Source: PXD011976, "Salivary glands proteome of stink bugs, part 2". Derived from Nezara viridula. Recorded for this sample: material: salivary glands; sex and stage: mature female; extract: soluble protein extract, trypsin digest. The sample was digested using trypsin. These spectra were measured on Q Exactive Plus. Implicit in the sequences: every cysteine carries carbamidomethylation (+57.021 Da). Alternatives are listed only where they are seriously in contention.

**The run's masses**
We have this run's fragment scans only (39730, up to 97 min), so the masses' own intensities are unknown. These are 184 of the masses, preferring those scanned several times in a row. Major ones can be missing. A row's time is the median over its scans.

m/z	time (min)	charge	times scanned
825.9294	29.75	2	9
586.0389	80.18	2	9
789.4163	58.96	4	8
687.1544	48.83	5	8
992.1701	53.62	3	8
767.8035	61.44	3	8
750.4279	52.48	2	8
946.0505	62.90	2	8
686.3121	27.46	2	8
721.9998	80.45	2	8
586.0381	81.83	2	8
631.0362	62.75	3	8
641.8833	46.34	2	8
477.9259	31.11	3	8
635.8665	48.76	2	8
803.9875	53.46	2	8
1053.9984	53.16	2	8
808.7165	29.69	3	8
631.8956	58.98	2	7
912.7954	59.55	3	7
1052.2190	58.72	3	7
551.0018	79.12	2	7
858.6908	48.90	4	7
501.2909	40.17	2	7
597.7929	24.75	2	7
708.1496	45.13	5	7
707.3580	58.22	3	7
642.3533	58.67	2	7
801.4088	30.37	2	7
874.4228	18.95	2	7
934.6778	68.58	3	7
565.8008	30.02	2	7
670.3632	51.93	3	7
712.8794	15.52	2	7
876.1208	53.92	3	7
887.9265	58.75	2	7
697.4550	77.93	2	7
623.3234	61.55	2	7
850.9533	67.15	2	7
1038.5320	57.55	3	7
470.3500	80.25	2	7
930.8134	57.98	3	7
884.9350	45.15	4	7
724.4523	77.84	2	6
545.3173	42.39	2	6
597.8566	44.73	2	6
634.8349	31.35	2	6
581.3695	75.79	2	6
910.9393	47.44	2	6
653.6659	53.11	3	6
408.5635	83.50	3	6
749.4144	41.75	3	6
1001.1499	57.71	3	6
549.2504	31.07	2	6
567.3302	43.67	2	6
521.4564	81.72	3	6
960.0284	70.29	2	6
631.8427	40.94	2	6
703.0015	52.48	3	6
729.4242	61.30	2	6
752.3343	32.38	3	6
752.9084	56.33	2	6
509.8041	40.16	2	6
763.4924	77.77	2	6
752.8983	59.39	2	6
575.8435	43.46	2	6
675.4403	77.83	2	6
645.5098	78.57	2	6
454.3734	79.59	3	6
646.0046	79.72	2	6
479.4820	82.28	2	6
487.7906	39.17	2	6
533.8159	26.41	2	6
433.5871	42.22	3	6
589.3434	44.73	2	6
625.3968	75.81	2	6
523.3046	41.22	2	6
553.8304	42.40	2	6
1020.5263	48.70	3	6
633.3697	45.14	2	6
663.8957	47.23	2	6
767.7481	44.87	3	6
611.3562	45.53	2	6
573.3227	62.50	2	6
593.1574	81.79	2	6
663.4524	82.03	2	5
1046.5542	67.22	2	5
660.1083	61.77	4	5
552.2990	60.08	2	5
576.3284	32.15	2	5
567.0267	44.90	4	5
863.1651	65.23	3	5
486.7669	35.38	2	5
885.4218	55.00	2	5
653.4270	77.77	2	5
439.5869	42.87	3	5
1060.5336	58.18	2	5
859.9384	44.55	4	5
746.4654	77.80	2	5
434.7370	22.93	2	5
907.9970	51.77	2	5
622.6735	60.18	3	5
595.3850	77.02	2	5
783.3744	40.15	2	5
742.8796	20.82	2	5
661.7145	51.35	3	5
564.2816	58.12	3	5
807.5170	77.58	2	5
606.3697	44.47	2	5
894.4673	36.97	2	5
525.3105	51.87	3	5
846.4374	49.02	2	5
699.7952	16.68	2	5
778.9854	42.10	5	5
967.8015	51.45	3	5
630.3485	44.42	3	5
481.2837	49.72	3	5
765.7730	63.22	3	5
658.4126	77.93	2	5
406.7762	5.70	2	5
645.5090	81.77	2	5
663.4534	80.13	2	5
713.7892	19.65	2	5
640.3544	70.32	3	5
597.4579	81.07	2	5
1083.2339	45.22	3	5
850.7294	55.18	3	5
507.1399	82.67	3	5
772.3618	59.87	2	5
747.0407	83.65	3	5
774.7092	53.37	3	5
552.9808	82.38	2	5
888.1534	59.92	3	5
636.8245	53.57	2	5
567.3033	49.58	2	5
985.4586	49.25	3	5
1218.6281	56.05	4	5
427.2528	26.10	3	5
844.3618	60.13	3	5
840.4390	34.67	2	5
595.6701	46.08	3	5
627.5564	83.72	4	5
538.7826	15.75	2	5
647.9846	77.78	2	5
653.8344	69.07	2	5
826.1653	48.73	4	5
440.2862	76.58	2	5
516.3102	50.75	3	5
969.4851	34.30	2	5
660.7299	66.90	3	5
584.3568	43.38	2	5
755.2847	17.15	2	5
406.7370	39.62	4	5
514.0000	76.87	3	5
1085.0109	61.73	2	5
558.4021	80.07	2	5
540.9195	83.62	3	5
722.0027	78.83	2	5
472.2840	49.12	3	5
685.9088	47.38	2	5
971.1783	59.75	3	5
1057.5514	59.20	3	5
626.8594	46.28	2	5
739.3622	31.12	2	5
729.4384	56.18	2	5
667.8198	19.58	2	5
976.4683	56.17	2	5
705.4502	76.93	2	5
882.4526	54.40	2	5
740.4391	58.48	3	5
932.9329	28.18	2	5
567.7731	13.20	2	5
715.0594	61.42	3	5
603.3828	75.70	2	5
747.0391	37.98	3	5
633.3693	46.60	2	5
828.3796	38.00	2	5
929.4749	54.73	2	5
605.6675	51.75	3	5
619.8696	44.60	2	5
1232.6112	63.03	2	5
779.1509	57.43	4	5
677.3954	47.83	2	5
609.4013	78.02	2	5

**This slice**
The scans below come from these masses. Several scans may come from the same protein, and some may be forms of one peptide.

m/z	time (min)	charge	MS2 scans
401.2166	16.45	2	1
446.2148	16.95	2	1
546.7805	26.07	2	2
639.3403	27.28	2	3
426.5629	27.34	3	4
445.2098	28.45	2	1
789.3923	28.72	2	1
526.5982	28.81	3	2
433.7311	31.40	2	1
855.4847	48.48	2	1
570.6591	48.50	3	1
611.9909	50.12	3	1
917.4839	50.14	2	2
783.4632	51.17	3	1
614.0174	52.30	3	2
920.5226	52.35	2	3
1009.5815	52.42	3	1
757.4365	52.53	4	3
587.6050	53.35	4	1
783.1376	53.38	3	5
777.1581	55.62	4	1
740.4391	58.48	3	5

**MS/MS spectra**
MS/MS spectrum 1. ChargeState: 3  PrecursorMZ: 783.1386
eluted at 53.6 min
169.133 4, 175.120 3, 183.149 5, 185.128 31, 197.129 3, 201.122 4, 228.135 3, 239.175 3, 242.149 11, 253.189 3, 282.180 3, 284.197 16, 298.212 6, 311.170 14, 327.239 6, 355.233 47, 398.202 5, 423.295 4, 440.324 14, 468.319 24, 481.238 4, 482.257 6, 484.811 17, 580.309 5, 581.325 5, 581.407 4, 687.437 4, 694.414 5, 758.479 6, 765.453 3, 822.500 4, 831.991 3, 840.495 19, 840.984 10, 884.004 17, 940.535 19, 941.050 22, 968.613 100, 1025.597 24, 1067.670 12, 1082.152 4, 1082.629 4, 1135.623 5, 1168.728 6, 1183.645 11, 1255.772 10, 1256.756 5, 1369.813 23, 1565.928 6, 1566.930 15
Explained peaks:
968.613	y9
355.233	b4
185.128	b2
468.319	b5
1025.597	y20^2
1369.813	y13
940.535	y18^2
840.495	y16^2
484.811	y9^2
884.004	y17^2
284.197	internal-LIG
311.170	internal-NPV
440.324	a5
1067.670	y10
1255.772	y12
1565.928	y15
758.479	y7
482.257	internal-PIAAE
327.239	a4
1168.728	y11
298.212	b3
398.202	internal-SNPV
581.407	b6
687.437	y6
1082.152	y21^2
201.122	internal-IS
169.133	internal-PV-28
765.453	b8-17
197.129	internal-PV
282.180	internal-PIA
Leading candidate: ALIGIISNPVNSTVPIAAEVLKK 0.99
Source protein: Malate dehydrogenase (NEZAVI_LOCUS3844, A0A9P0EDK8)

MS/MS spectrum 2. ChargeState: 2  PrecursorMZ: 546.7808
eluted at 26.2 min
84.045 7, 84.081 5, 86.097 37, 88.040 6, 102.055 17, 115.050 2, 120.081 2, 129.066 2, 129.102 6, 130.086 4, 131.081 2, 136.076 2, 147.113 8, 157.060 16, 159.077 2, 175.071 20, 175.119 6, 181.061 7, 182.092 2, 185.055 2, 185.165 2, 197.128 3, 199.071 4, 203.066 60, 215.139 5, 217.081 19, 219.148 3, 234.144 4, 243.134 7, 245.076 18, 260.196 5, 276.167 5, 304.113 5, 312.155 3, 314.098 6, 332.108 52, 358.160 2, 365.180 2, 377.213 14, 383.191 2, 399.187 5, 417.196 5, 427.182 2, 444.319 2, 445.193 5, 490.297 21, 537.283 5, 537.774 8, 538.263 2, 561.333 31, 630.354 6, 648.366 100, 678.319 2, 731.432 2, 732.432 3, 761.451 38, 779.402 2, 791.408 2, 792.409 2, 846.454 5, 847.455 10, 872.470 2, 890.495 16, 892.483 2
Explained peaks:
648.366	y6
203.066	b2
332.108	b3
761.451	y7
86.097	imm. L/I
561.333	y5
490.297	y4
175.071	a2
217.081	internal-DE-28
245.076	internal-DE
102.055	imm. E
890.495	y8
377.213	y3
537.774	precursor-18^2
84.045	imm. E-18
243.134	internal-EL
88.040	imm. D
314.098	b3-18
175.119	y1
630.354	y6-18
445.193	b4
304.113	a3
215.139	internal-LT
276.167	y2
417.196	a4
197.128	internal-LT-18
131.081	internal-SA-28
538.263	precursor-17^2
358.160	internal-DEL
427.182	b4-18
185.055	b2-18
159.077	internal-SA
Leading candidate: SDELSALTTR 0.99
Source protein: Malate dehydrogenase (NEZAVI_LOCUS3844, A0A9P0EDK8)

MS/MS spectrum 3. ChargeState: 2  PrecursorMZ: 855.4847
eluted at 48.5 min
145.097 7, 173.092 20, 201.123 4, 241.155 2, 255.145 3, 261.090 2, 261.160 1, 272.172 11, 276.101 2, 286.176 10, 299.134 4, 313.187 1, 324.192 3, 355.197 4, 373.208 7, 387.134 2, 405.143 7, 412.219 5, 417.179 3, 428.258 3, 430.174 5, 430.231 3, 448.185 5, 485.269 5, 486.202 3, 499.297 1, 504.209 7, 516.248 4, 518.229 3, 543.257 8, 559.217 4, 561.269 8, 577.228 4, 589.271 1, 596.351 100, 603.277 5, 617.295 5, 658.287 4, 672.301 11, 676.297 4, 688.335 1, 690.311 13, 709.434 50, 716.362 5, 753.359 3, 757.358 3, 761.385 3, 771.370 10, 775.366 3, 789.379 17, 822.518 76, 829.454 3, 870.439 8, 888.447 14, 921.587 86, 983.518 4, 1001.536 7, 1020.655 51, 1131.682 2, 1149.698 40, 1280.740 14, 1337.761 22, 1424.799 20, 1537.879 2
Explained peaks:
596.351	y6
921.587	y9
822.518	y8
1020.655	y10
709.434	y7
1149.698	y11
1337.761	y13
1424.799	y14
173.092	b2
789.379	b8
1280.740	y12
888.447	b9
690.311	b7
672.301	b7-18
272.172	y2
286.176	b3
771.370	b8-18
870.439	b9-18
561.269	b6
543.257	b6-18
405.143	internal-SGME
145.097	a2
1001.536	b10
373.208	b4
412.219	b5-18
201.123	internal-LS
983.518	b10-18
355.197	b4-18
428.258	y4
430.231	b5
761.385	a8
255.145	y2-17
417.179	internal-GMEV
276.101	internal-SGM
261.090	internal-ME
1131.682	y11-18
1537.879	y15
499.297	y5
Leading candidate: TALSGMEVVIIPAGVPR 0.99
Source protein: Malate dehydrogenase (NEZAVI_LOCUS3844, A0A9P0EDK8)

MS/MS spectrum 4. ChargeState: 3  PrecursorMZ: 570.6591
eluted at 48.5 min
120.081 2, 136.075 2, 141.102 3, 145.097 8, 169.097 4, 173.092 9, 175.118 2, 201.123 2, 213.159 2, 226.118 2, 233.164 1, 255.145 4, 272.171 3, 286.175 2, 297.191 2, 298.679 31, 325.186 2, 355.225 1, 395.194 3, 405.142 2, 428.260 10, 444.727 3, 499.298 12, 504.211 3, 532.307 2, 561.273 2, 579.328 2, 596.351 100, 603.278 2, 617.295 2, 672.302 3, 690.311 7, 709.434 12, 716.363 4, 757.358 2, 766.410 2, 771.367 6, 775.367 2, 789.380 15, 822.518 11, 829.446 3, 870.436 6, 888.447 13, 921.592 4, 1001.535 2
The same neutral mass as scan 3, at another charge and at about the same time. The peaks in common include that scan's b10, y2, y4, y5, y6, y7, y8 and y9.
Explained peaks:
596.351	y6
298.679	y6^2
789.380	b8
888.447	b9
499.298	y5
709.434	y7
822.518	y8
428.260	y4
173.092	b2
145.097	a2
690.311	b7
771.367	b8-18
870.436	b9-18
921.592	y9
255.145	y2-17
169.097	internal-PA
272.171	y2
672.302	b7-18
141.102	internal-PA-28
325.186	internal-PAGV
286.175	b3
1001.535	b10
579.328	y6-17
226.118	internal-PAG
201.123	internal-LS
561.273	b6
405.142	internal-SGME
213.159	internal-VI
175.118	y1
355.225	y7^2
Leading candidate: TALSGMEVVIIPAGVPR 0.99
Source protein: Malate dehydrogenase (NEZAVI_LOCUS3844, A0A9P0EDK8)

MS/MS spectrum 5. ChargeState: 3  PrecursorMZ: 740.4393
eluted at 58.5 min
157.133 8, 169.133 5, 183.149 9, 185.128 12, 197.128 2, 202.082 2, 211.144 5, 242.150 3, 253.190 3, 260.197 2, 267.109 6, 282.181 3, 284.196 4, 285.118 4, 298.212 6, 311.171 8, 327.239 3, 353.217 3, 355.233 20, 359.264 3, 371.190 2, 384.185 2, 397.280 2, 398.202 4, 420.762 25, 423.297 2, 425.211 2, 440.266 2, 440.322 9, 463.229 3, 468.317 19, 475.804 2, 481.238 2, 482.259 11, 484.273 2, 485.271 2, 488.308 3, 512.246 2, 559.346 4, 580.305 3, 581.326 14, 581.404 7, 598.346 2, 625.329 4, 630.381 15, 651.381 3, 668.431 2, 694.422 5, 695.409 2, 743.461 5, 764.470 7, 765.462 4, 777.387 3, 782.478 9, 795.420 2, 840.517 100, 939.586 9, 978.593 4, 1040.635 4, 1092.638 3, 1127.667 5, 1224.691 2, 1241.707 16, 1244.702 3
Compared with scan 1, the neutral mass is about 128.10 Da lighter. The peaks in common include scan 1's b2, b3, b4, b5 and b6. Shifted by that mass, divided by the ion's charge: that scan's y6 to 559.346 (y5 here), y7 to 630.381 (y6 here), y9 to 840.517 (y8 here), y9^2 to 420.762 (y8^2 here), y10 to 939.586 (y9 here).
Explained peaks:
840.517	y8
420.762	y8^2
355.233	b4
468.317	b5
1241.707	y12
630.381	y6
581.326	internal-PIAAEV
185.128	b2
482.259	internal-PIAAE
782.478	b8
183.149	internal-PI-28
440.322	a5
939.586	y9
311.171	internal-NPV
157.133	a2
764.470	b8-18
581.404	b6
298.212	b3
1127.667	y11
211.144	internal-PI
169.133	internal-PV-28
743.461	y7
284.196	internal-LIG
1040.635	y10
559.346	y5
978.593	b10
398.202	internal-SNPV
282.181	internal-PIA
327.239	a4
488.308	y4
359.264	y3
1092.638	b11
353.217	internal-PIAA
668.431	b7
202.082	internal-SN
397.280	internal-LIGI
371.190	internal-AAEV
260.197	y2
197.128	internal-PV
1224.691	y12-17
425.211	internal-NPVN
Leading candidate: ALIGIISNPVNSTVPIAAEVLK 0.99
Source protein: Malate dehydrogenase (NEZAVI_LOCUS3844, A0A9P0EDK8)

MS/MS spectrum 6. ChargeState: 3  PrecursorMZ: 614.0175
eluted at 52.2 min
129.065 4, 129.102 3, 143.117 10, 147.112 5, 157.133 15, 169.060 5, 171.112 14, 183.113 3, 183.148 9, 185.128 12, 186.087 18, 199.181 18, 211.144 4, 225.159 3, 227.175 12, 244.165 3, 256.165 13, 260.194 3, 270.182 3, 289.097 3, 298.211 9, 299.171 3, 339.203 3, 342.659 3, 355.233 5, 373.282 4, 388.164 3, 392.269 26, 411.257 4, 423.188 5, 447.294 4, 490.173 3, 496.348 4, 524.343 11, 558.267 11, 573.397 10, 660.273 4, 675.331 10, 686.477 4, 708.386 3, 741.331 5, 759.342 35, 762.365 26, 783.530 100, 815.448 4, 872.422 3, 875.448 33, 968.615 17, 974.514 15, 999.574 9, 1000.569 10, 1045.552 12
Explained peaks:
783.530	y7
759.342	b9
392.269	y7^2
186.087	internal-GQ
199.181	internal-LL-28
968.615	y9
171.112	b2
227.175	internal-LL
524.343	internal-PLSLL
558.267	b6
143.117	a2
573.397	y5
183.148	internal-PL-28
147.112	y1
741.331	b9-18
129.065	internal-GA
211.144	internal-PL
373.282	y3
686.477	y6
411.257	internal-PLSL
447.294	y8-18^2
289.097	internal-CGA
270.182	b3
872.422	b10
388.164	internal-AVCG
260.194	y2
299.171	internal-IGQ
339.203	internal-QPL
129.102	y1-18
Leading candidate: VAVCGASGGIGQPLSLLLK 0.99
Source protein: Malate dehydrogenase (NEZAVI_LOCUS3844, A0A9P0EDK8)

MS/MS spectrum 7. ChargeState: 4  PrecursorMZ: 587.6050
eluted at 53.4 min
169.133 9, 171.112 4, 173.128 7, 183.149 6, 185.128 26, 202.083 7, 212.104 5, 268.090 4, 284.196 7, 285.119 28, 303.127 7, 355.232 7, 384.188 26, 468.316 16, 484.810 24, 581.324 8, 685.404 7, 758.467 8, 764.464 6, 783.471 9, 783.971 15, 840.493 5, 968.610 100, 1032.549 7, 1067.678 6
Same neutral mass as scan 1, in a different charge state and at about the same time. Shared peaks include that scan's b2, b4, b5, y7, y9, y9^2, y10 and y16^2.
Explained peaks:
968.610	y9
285.119	internal-NST-18
185.128	b2
484.810	y9^2
468.316	b5
783.971	y15^2+i
783.471	y15^2
581.324	internal-PIAAEV
758.467	y7
303.127	internal-NST
355.232	b4
284.196	internal-LIG
202.083	internal-SN
685.404	y13^2
764.464	b8-18
1067.678	y10
840.493	y16^2
212.104	internal-NP
171.112	internal-IG
Leading candidate: ALIGIISNPVNSTVPIAAEVLKK 0.90
Source protein: Malate dehydrogenase (NEZAVI_LOCUS3844, A0A9P0EDK8)

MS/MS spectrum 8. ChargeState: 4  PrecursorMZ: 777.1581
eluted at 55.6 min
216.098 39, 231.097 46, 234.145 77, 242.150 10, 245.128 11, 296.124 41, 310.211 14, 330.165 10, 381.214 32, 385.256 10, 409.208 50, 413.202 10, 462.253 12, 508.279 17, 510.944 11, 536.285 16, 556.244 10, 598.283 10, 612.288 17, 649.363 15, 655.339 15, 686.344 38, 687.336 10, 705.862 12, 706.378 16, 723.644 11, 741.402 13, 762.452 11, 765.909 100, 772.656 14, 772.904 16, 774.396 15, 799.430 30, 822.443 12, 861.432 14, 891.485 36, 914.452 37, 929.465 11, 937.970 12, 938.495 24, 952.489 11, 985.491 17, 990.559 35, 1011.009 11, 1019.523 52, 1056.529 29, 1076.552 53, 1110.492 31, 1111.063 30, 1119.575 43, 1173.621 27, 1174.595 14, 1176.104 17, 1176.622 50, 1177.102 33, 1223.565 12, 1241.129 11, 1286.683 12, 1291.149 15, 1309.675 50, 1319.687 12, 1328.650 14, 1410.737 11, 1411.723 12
Explained peaks:
234.145	y2
1019.523	y19^2
1309.675	y13
409.208	b4-17
231.097	internal-TE
1119.575	y21^2
296.124	b3-17
216.098	b2
686.344	y6
914.452	y8
799.430	y7
1111.063	y21-17^2
1056.529	y10
938.495	b9-17
985.491	y9
1176.104	y22^2
508.279	b5-17
772.904	precursor-17^4
774.396	y15^2
1291.149	y24^2
655.339	y13^2
1328.650	b12-18
310.211	internal-PLV
772.656	precursor-18^4
462.253	y4
937.970	y18^2
705.862	y14^2
1410.737	y14
1011.009	y19-17^2
929.465	y18-17^2
330.165	internal-VTE
242.150	internal-VAA
Leading candidate: QSPLVTELSLYDIVHTPGVAADLSHIDSK 0.99
Source protein: Malate dehydrogenase (NEZAVI_LOCUS3844, A0A9P0EDK8)

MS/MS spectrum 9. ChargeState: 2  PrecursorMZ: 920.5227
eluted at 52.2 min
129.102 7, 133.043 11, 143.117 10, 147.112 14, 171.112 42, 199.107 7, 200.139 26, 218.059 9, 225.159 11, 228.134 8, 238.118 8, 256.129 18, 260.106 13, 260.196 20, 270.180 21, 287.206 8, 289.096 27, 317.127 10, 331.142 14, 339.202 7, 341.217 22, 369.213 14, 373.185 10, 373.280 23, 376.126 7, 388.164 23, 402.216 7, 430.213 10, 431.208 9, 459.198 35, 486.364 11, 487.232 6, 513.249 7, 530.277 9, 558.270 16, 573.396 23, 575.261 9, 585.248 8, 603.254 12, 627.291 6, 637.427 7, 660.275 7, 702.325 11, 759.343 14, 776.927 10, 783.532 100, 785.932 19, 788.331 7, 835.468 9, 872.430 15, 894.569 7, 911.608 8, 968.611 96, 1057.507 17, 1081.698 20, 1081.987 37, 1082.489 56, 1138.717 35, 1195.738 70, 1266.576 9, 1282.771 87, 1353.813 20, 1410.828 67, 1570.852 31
The same neutral mass as scan 6, at another charge and at about the same time. The peaks in common include that scan's b9, b10, y1, y2, y3, y5, y7 and y9.
Explained peaks:
783.532	y7
968.611	y9
1282.771	y13
1195.738	y12
1410.828	y15
171.112	b2
1138.717	y11
1570.852	y16
289.096	internal-CGA
373.280	y3
388.164	internal-AVCG
573.396	y5
270.180	b3
1353.813	y14
260.196	y2
1081.698	y10
785.932	y16^2
1057.507	b12
558.270	b6
872.430	b10
147.112	y1
331.142	internal-AVC
759.343	b9
260.106	internal-VC
133.043	imm. C(cam)
702.325	b8
486.364	y4
317.127	internal-VCG
776.927	y16-18^2
430.213	b4
143.117	a2
835.468	y17^2
218.059	internal-CG
530.277	a6
228.134	internal-GGI
376.126	internal-CGAS
339.202	internal-QPL
894.569	y8-17
129.102	y1-18
402.216	a4
637.427	internal-PLSLLL
627.291	b7-18
487.232	b5
Leading candidate: VAVCGASGGIGQPLSLLLK 0.99
Source protein: Malate dehydrogenase (NEZAVI_LOCUS3844, A0A9P0EDK8)

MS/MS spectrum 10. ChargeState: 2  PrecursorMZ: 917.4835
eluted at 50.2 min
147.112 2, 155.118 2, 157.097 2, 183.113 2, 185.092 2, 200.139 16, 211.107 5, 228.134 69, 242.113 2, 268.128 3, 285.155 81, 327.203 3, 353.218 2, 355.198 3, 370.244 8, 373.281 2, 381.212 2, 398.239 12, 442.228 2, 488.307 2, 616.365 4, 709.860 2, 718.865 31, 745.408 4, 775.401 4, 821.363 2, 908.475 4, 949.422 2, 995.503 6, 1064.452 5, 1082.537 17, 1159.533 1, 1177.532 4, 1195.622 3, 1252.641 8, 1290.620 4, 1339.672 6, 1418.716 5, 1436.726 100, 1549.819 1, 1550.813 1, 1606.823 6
Explained peaks:
1436.726	y13
285.155	b3
228.134	b2
718.865	y13^2
1082.537	y9
200.139	a2
398.239	b4
370.244	a4
1252.641	y11
1339.672	y12
1606.823	y15
995.503	y8
1418.716	y13-18
211.107	b2-17
745.408	y6
908.475	y7
775.401	y14^2
616.365	y5
355.198	internal-GLPS
1195.622	y10
268.128	b3-17
185.092	internal-PS
709.860	y13-18^2
147.112	y1
242.113	internal-PSG
373.281	y3
157.097	internal-PS-28
442.228	internal-PSGLS
488.307	y4
381.212	b4-17
1550.813	y14+i
1549.819	y14
Leading candidate: NLGLPSGLSSYEQDLLK 0.99
Source protein: Malate dehydrogenase (NEZAVI_LOCUS3844, A0A9P0EDK8)

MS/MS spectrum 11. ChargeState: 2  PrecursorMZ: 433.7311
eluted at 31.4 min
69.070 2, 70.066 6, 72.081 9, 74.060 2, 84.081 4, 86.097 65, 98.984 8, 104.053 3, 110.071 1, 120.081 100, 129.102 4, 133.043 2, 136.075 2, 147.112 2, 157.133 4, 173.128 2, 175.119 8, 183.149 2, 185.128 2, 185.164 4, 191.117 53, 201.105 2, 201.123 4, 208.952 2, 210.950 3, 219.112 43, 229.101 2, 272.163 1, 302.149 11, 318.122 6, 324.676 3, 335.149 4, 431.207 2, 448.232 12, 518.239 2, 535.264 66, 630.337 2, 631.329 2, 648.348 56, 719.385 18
Explained peaks:
120.081	imm. F
535.264	y4
86.097	imm. L/I
648.348	y5
191.117	a2
219.112	b2
719.385	y6
448.232	y3
175.119	y1
318.122	y2-17
335.149	y2
157.133	internal-AI-28
201.123	internal-IS
324.676	y5^2
173.128	internal-IS-28
630.337	y5-18
201.105	b2-18
518.239	y4-17
185.128	internal-AI
431.207	y3-17
133.043	imm. C(cam)
Leading candidate: FAISLCR 0.99
Source protein: Malate dehydrogenase (NEZAVI_LOCUS3844, A0A9P0EDK8)

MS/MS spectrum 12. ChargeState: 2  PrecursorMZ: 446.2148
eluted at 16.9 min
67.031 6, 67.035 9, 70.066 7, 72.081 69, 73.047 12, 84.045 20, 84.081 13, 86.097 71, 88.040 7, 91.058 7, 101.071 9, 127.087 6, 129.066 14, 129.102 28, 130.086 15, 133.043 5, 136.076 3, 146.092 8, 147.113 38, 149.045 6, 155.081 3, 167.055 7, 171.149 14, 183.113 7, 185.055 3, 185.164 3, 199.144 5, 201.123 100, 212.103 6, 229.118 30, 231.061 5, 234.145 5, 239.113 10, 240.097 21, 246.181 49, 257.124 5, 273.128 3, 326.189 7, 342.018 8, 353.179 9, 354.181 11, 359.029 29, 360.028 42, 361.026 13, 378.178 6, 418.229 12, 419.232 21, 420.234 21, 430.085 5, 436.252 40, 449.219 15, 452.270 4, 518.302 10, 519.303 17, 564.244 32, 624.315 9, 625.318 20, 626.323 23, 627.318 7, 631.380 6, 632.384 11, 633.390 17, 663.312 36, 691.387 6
Explained peaks:
201.123	a2
86.097	imm. L/I
72.081	imm. V
147.113	y1
663.312	y6
564.244	y5
229.118	b2
129.102	y1-18
449.219	y4
130.086	y1-17
84.081	imm. K-17
88.040	a1
378.178	y3
133.043	imm. C(cam)
Leading candidate: DLVDACAK 0.99
Source protein: Malate dehydrogenase (NEZAVI_LOCUS3844, A0A9P0EDK8)

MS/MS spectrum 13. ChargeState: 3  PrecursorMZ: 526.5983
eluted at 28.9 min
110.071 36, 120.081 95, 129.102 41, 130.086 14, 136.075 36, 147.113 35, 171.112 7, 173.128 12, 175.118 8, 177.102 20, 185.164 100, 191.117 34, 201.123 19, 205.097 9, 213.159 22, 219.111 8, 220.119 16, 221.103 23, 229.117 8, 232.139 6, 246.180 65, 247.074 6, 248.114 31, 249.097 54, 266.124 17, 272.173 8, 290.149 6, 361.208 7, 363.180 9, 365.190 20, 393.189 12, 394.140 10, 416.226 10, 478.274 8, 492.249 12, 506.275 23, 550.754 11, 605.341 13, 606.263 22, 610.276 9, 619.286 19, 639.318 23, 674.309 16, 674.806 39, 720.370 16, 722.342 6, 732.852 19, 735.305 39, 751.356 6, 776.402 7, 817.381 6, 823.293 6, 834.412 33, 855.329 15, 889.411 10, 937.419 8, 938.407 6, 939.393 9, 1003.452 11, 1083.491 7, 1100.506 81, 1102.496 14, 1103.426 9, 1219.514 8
Explained peaks:
185.164	a2
120.081	imm. F
1100.506	y9
246.180	y2
129.102	y1-18
674.806	y11-17^2
110.071	imm. H
136.075	imm. Y
147.113	y1
639.318	y5
213.159	b2
365.190	internal-VQH
732.852	y12^2
619.286	y10^2
266.124	internal-QH
674.309	y11-18^2
130.086	y1-17
492.249	y4
1003.452	y8
550.754	y9^2
394.140	internal-FMD
889.411	y7
610.276	y10-18^2
363.180	internal-QHP
478.274	b4
776.402	b7
361.208	y3
247.074	internal-MD
Leading candidate: LVQHPNSYFMDVK 0.99
Source protein: 40S ribosomal protein S27 (NEZAVI_LOCUS3736, A0A9P0H480)

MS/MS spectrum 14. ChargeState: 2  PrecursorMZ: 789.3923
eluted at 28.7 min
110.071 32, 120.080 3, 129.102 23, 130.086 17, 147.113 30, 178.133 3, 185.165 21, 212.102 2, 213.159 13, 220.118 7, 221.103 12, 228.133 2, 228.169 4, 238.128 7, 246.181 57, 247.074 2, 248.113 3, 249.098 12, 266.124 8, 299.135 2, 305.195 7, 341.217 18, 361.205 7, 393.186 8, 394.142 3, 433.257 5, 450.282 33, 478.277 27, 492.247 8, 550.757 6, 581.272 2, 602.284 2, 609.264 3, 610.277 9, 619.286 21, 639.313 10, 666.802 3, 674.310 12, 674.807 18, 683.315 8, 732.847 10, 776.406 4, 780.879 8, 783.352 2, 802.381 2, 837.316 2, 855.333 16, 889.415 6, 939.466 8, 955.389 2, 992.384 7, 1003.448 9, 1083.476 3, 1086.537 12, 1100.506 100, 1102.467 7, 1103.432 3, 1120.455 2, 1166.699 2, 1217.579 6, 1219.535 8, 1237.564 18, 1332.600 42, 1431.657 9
The same neutral mass as scan 13, in a different charge state and at about the same time. Shared peaks include scan 13's y4, y5, y7, y8, y9, y9^2, y10^2 and y12^2.
Explained peaks:
1100.506	y9
246.181	y2
1332.600	b11
450.282	a4
110.071	imm. H
147.113	y1
478.277	b4
129.102	y1-18
619.286	y10^2
185.165	a2
1237.564	y10
341.217	b3
674.807	y11-17^2
130.086	y1-17
213.159	b2
1086.537	b9
674.310	y11-18^2
732.847	y12^2
639.313	y5
610.277	y10-18^2
1431.657	b12
1003.448	y8
683.315	y11^2
266.124	internal-QH
393.186	y6-17^2
780.879	precursor-17^2
492.247	y4
939.466	b8
361.205	y3
238.128	internal-QH-28
1217.579	b10
889.415	y7
550.757	y9^2
228.169	y2-18
776.406	b7
120.080	imm. F
394.142	internal-FMD
666.802	b11^2
1083.476	y9-17
609.264	internal-PNSYF
802.381	y6
247.074	internal-MD
299.135	internal-PNS
228.133	internal-VQ
212.102	internal-PN
Leading candidate: LVQHPNSYFMDVK 0.99
Source protein: 40S ribosomal protein S27 (NEZAVI_LOCUS3736, A0A9P0H480)

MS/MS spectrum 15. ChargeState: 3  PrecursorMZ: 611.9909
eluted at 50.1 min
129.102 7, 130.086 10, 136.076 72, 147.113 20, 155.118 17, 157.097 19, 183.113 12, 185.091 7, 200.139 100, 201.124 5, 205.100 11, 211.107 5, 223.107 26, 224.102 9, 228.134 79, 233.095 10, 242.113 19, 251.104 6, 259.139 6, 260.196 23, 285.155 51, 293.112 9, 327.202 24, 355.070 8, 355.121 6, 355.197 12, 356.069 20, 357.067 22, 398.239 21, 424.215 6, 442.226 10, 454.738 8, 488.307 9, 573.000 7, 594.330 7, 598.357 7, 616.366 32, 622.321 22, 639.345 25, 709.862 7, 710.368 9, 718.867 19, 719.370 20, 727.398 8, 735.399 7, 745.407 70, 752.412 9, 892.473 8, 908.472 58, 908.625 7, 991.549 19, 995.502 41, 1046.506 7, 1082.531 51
The same neutral mass as scan 10, in a different charge state and at about the same time. Shared peaks include scan 10's y1, y4, y5, y6, y7, y8, y9 and y13^2.
Explained peaks:
200.139	a2
228.134	b2
136.076	imm. Y
745.407	y6
908.472	y7
285.155	b3
1082.531	y9
995.502	y8
616.366	y5
223.107	internal-SY-28
639.345	b7
260.196	y2
622.321	b7-17
398.239	b4
147.113	y1
719.370	y13^2+i
718.867	y13^2
242.113	internal-PSG
157.097	internal-PS-28
183.113	internal-LS-18
355.197	internal-GLPS
442.226	internal-PSGLS
130.086	y1-17
224.102	internal-PSG-18
293.112	internal-YE
488.307	y4
710.368	y13-18^2+i
727.398	y6-18
454.738	y7^2
709.862	y13-18^2
735.399	b8-17
129.102	y1-18
185.091	internal-PS
598.357	y5-18
251.104	internal-SY
201.124	internal-LS
211.107	b2-17
Leading candidate: NLGLPSGLSSYEQDLLK 0.99
Source protein: Malate dehydrogenase (NEZAVI_LOCUS3844, A0A9P0EDK8)

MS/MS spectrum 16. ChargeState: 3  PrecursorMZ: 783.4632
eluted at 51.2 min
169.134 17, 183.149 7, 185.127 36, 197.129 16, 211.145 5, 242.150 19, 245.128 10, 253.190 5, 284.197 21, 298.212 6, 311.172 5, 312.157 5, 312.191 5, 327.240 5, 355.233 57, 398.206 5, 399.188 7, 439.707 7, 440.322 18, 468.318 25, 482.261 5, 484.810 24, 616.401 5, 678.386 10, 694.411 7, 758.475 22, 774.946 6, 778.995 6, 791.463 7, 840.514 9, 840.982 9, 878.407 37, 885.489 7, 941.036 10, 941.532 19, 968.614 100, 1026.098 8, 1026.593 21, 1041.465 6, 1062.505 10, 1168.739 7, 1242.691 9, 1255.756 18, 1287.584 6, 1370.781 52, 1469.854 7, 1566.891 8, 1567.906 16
Relative to scan 1, the neutral mass is about 0.97 Da heavier. The peaks in common include that scan's b3, b4, b5, y7, y9, y9^2, y11 and y12. Moved by the same mass, divided by the ion's charge: scan 1's y13 to 1370.781, y15 to 1566.891, y16^2 to 840.982, y18^2 to 941.036, y20^2 to 1026.098.
Explained peaks:
968.614	y9
355.233	b4
1370.781	y13
185.127	b2
468.318	b5
484.810	y9^2
758.475	y7
284.197	internal-LIG
941.532	y18^2+i
1255.756	y12
440.322	a5
169.134	internal-PV-28
197.129	internal-PV
941.036	y18^2
840.982	y16^2
1566.891	y15
1026.098	y20^2
183.149	internal-PI-28
1168.739	y11
399.188	internal-PVN(deam)S
1469.854	y14
774.946	y15-18^2
298.212	b3
311.172	internal-NPV
616.401	y5
482.261	internal-PIAAE
211.145	internal-PI
327.240	a4
312.157	internal-PVN(deam)
Leading candidate: ALIGIISNPVN(deam)STVPIAAEVLKK 0.98
Source protein: Malate dehydrogenase (NEZAVI_LOCUS3844, A0A9P0EDK8)

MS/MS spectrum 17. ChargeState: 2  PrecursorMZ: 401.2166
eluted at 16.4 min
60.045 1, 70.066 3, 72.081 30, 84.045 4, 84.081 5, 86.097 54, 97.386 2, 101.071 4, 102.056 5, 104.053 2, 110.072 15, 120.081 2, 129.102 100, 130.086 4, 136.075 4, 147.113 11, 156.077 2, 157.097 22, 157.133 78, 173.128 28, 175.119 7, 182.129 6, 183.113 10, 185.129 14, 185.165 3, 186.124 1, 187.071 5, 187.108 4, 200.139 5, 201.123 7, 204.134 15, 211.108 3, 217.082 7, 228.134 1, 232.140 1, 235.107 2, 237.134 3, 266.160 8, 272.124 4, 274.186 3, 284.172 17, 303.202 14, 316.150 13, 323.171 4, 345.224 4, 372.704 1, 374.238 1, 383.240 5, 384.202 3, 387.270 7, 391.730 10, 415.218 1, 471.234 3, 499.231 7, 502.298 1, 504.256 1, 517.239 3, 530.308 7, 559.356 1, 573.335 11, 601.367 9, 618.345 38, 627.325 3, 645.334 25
Explained peaks:
129.102	a2
72.081	imm. V
645.334	y5
157.097	b2
284.172	y2
110.072	imm. H
147.113	y1
266.160	y2-18
530.308	y4
499.231	internal-DFVH
383.240	y3
84.081	imm. K-17
272.124	b3
130.086	y1-17
323.171	y5^2
627.325	y5-18
384.202	internal-FVH
120.081	imm. F
372.704	y6^2
Leading candidate: GVDFVHK 0.99
Source protein: Malate dehydrogenase (NEZAVI_LOCUS3844, A0A9P0EDK8)

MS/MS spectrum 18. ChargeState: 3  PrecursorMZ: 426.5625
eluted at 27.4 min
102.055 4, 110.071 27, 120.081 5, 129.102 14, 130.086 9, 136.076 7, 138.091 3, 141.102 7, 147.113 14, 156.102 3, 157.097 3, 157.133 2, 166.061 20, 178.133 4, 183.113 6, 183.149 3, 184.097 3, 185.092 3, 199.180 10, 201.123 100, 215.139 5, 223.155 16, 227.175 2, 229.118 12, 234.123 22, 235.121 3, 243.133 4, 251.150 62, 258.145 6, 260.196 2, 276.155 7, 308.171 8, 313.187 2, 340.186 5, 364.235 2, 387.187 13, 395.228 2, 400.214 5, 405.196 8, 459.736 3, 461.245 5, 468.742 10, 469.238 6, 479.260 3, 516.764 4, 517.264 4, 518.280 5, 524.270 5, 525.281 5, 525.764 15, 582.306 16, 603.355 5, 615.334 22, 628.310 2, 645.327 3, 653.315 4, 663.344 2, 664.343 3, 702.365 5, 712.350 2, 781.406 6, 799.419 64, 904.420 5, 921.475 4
Explained peaks:
201.123	a2
799.419	y7
251.150	internal-LH
110.071	imm. H
615.334	y5
223.155	internal-LH-28
129.102	y1-18
147.113	y1
387.187	y3-18
229.118	b2
199.180	internal-LL-28
468.742	y8^2
130.086	y1-17
308.171	y5^2
405.196	y3
276.155	y2
258.145	y2-18
781.406	y7-18
215.139	internal-IE-28
518.280	y4
524.270	internal-PSPIE
400.214	y7^2
525.281	y9^2
340.186	internal-PIE
702.365	y6
461.245	b4-18
243.133	internal-IE
653.315	internal-PSPIEE
102.055	imm. E
479.260	b4
459.736	y8-18^2
157.097	internal-PS-28
185.092	internal-PS
663.344	b6
364.235	internal-LLH
227.175	internal-LL
395.228	internal-PSPI
Leading candidate: DLLHPSPIEEK 0.99
Source protein: 40S ribosomal protein S27 (NEZAVI_LOCUS3736, A0A9P0H480)

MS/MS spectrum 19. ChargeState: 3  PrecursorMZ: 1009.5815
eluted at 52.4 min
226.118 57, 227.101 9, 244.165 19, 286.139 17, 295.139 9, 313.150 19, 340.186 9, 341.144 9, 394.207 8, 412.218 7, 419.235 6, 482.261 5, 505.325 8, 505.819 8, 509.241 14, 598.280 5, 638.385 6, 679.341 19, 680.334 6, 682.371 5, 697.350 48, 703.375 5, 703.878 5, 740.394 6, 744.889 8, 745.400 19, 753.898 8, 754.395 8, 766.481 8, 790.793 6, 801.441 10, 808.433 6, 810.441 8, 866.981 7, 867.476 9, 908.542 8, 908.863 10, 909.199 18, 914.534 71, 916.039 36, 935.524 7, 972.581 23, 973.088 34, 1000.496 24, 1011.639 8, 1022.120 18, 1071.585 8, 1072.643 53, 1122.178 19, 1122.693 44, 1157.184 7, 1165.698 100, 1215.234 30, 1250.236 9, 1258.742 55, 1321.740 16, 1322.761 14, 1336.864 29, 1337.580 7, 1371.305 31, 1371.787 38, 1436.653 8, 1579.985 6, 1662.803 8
Explained peaks:
1165.698	y23^2
914.534	y27^3
226.118	internal-PQ
1258.742	y25^2
1072.643	y21^2
697.350	b7
916.039	y18^2
973.088	y19^2+i
1371.305	y27^2
1215.234	y24^2
1336.864	y12
972.581	y19^2
313.150	internal-PQS
679.341	b7-18
244.165	y2
1122.178	y22^2
1022.120	y20^2
286.139	b3
1322.761	y26^2
295.139	internal-PQS-18
341.144	internal-DPQ
1250.236	y25-17^2
505.325	y9^2
1157.184	y23-17^2
412.218	internal-PQSV
638.385	internal-PLLSQV
1579.985	y15
680.334	b7-17
598.280	b6
Leading candidate: GLDPQSVSVTVIGGHSGVTIIPLLSQVKPK 0.90
Source protein: Malate dehydrogenase (NEZAVI_LOCUS3844, A0A9P0EDK8)

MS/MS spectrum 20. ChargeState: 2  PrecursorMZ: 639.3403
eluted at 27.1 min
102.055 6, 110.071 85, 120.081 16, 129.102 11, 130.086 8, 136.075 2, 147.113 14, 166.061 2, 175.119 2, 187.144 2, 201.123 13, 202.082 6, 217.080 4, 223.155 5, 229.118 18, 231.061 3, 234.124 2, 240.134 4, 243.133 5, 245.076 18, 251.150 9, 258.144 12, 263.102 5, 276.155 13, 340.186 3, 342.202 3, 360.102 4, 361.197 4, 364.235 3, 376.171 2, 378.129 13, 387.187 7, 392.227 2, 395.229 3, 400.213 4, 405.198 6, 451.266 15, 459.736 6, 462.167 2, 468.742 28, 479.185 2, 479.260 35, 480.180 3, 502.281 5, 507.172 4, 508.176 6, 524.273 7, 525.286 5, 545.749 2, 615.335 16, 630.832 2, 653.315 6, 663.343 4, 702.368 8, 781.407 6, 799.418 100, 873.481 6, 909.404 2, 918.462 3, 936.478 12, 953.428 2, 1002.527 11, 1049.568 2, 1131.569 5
The same neutral mass as scan 18, at another charge and at about the same time. Shared peaks include scan 18's y2, y3, y5, y6, y7, y7^2, y8^2 and y9^2.
Explained peaks:
799.418	y7
110.071	imm. H
479.260	b4
468.742	y8^2
229.118	b2
615.335	y5
451.266	a4
147.113	y1
276.155	y2
201.123	a2
936.478	y8
258.144	y2-18
1002.527	b9
129.102	y1-18
251.150	internal-LH
702.368	y6
130.086	y1-17
524.273	internal-PSPIE
387.187	y3-18
405.198	y3
102.055	imm. E
459.736	y8-18^2
873.481	b8
653.315	internal-PSPIEE
781.407	y7-18
223.155	internal-LH-28
525.286	y9^2
243.133	internal-IE
1131.569	b10
663.343	b6
400.213	y7^2
918.462	y8-18
342.202	b3
364.235	internal-LLH
340.186	internal-PIE
395.229	internal-PSPI
630.832	precursor-17^2
1049.568	y9
Leading candidate: DLLHPSPIEEK 0.99
Source protein: 40S ribosomal protein S27 (NEZAVI_LOCUS3736, A0A9P0H480)

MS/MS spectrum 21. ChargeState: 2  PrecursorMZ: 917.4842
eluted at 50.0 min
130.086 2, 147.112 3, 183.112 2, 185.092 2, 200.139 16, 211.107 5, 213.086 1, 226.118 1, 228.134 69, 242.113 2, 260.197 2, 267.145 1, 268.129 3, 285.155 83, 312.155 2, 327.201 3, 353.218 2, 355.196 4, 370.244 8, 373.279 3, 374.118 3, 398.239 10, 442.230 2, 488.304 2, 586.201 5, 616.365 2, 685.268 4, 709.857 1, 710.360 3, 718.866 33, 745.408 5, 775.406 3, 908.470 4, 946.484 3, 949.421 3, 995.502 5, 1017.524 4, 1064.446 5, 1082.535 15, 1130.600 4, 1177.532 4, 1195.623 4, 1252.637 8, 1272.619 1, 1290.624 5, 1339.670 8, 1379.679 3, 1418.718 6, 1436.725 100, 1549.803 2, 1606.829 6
The same precursor as scan 10 and at about the same time. Recurring here: that scan's y10, y11, y12, y13, y13^2, y14, y14^2 and y15.
Explained peaks:
1436.725	y13
285.155	b3
228.134	b2
718.866	y13^2
200.139	a2
1082.535	y9
398.239	b4
1252.637	y11
1339.670	y12
370.244	a4
1606.829	y15
1418.718	y13-18
745.408	y6
995.502	y8
211.107	b2-17
908.470	y7
355.196	internal-GLPS
1195.623	y10
147.112	y1
373.279	y3
268.129	b3-17
775.406	y14^2
185.092	internal-PS
616.365	y5
242.113	internal-PSG
130.086	y1-17
1549.803	y14
488.304	y4
260.197	y2
442.230	internal-PSGLS
709.857	y13-18^2
267.145	b3-18
Leading candidate: NLGLPSGLSSYEQDLLK 0.99
Source protein: Malate dehydrogenase (NEZAVI_LOCUS3844, A0A9P0EDK8)

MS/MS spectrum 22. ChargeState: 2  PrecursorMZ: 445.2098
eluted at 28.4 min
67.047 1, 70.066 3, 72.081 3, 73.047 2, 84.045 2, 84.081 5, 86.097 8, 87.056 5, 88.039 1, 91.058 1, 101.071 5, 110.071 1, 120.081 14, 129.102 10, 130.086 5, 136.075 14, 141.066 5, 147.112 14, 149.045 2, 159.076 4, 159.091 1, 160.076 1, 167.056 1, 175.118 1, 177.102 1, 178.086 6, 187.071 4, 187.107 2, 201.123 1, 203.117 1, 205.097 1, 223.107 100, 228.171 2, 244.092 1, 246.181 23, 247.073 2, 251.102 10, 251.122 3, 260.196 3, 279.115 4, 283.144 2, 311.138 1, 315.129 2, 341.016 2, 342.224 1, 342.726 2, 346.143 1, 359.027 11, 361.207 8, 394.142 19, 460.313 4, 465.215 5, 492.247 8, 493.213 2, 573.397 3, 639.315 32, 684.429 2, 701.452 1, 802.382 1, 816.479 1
Against scan 14, the neutral mass is about 688.37 Da lighter. Shared peaks include that scan's y1, y2, y3, y4, y5 and y6. Shifted by that mass: that scan's b8 to 251.102 (b2 here).
Explained peaks:
223.107	a2
639.315	y5
246.181	y2
394.142	internal-FMD
120.081	imm. F
147.112	y1
136.075	imm. Y
129.102	y1-18
251.102	b2
492.247	y4
361.207	y3
130.086	y1-17
84.081	imm. K-17
279.115	internal-FM
251.122	internal-FM-28
72.081	imm. V
228.171	y2-18
493.213	internal-FMDV
283.144	internal-YF-28
247.073	internal-MD
802.382	y6
346.143	internal-MDV
88.039	imm. D
311.138	internal-YF
Leading candidate: SYFMDVK 0.99
Source protein: 40S ribosomal protein S27 (NEZAVI_LOCUS3736, A0A9P0H480)

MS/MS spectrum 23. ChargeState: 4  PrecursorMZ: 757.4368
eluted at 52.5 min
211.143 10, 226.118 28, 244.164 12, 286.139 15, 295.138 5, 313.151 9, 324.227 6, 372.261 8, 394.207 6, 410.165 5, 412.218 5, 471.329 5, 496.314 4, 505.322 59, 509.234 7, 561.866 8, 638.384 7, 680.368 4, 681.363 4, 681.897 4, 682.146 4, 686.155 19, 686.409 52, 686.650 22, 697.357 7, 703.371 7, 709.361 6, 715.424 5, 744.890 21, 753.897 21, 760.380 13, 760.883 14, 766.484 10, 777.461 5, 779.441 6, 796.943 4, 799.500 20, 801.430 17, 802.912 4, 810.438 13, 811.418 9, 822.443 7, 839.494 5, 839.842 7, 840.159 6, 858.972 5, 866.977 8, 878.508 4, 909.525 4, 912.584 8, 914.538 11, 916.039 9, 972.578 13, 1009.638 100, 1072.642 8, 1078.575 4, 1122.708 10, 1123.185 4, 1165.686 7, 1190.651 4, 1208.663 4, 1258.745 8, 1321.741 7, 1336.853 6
Same neutral mass as scan 19, at another charge and at about the same time. The peaks in common include that scan's y9^2, y12, y18^2, y19^2, y21^2, y23^2, y25^2 and y27^3.
Explained peaks:
1009.638	y9
505.322	y9^2
686.409	y6
226.118	internal-PQ
799.500	y7
686.155	y27^4
286.139	b3
972.578	y19^2
244.164	y2
914.538	y27^3
211.143	internal-IP
1122.708	y10
916.039	y18^2
313.151	internal-PQS
561.866	y10^2
1072.642	y21^2
912.584	y8
1258.745	y25^2
372.261	y3
697.357	b7
1165.686	y23^2
638.384	internal-PLLSQV
324.227	internal-IIP
1336.853	y12
471.329	y4
295.138	internal-PQS-18
715.424	y21^3
777.461	y23^3
839.494	y25^3
412.218	internal-PQSV
496.314	y9-18^2
Leading candidate: GLDPQSVSVTVIGGHSGVTIIPLLSQVKPK 0.99
Source protein: Malate dehydrogenase (NEZAVI_LOCUS3844, A0A9P0EDK8)

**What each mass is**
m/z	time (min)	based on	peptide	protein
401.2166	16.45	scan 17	GVDFVHK	Malate dehydrogenase (A0A9P0EDK8)
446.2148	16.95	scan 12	DLVDACAK	Malate dehydrogenase (A0A9P0EDK8)
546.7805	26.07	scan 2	SDELSALTTR	Malate dehydrogenase (A0A9P0EDK8)
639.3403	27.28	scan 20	DLLHPSPIEEK	40S ribosomal protein S27 (A0A9P0H480)
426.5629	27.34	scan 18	DLLHPSPIEEK	40S ribosomal protein S27 (A0A9P0H480)
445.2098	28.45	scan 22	SYFMDVK	40S ribosomal protein S27 (A0A9P0H480)
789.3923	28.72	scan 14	LVQHPNSYFMDVK	40S ribosomal protein S27 (A0A9P0H480)
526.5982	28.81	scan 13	LVQHPNSYFMDVK	40S ribosomal protein S27 (A0A9P0H480)
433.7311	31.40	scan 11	FAISLCR	Malate dehydrogenase (A0A9P0EDK8)
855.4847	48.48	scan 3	TALSGMEVVIIPAGVPR	Malate dehydrogenase (A0A9P0EDK8)
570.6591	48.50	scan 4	TALSGMEVVIIPAGVPR	Malate dehydrogenase (A0A9P0EDK8)
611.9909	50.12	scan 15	NLGLPSGLSSYEQDLLK	Malate dehydrogenase (A0A9P0EDK8)
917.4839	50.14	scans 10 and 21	NLGLPSGLSSYEQDLLK	Malate dehydrogenase (A0A9P0EDK8)
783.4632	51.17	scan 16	ALIGIISNPVN(deam)STVPIAAEVLKK	Malate dehydrogenase (A0A9P0EDK8)
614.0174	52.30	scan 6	VAVCGASGGIGQPLSLLLK	Malate dehydrogenase (A0A9P0EDK8)
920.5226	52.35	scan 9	VAVCGASGGIGQPLSLLLK	Malate dehydrogenase (A0A9P0EDK8)
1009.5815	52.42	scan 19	GLDPQSVSVTVIGGHSGVTIIPLLSQVKPK	Malate dehydrogenase (A0A9P0EDK8)
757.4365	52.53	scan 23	GLDPQSVSVTVIGGHSGVTIIPLLSQVKPK	Malate dehydrogenase (A0A9P0EDK8)
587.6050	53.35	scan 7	ALIGIISNPVNSTVPIAAEVLKK	Malate dehydrogenase (A0A9P0EDK8)
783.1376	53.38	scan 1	ALIGIISNPVNSTVPIAAEVLKK	Malate dehydrogenase (A0A9P0EDK8)
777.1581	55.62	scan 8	QSPLVTELSLYDIVHTPGVAADLSHIDSK	Malate dehydrogenase (A0A9P0EDK8)
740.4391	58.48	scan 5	ALIGIISNPVNSTVPIAAEVLK	Malate dehydrogenase (A0A9P0EDK8)

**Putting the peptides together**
- Scans 1, 2, 3, 4, 5, 6, 7, 8, 9, 10, 11, 12, 15, 16, 17, 19, 21 and 23: 11 peptides of Malate dehydrogenase (NEZAVI_LOCUS3844, A0A9P0EDK8). These scans cover residues 26-73, 87-103, 122-129, 134-156, 185-214, 219-228, 257-263, 301-317 and 330-336 of its 337 residues.
- Scans 13, 14, 18, 20 and 22: 3 peptides of 40S ribosomal protein S27 (NEZAVI_LOCUS3736, A0A9P0H480). These scans cover residues 6-16 and 24-36 of its 84 residues.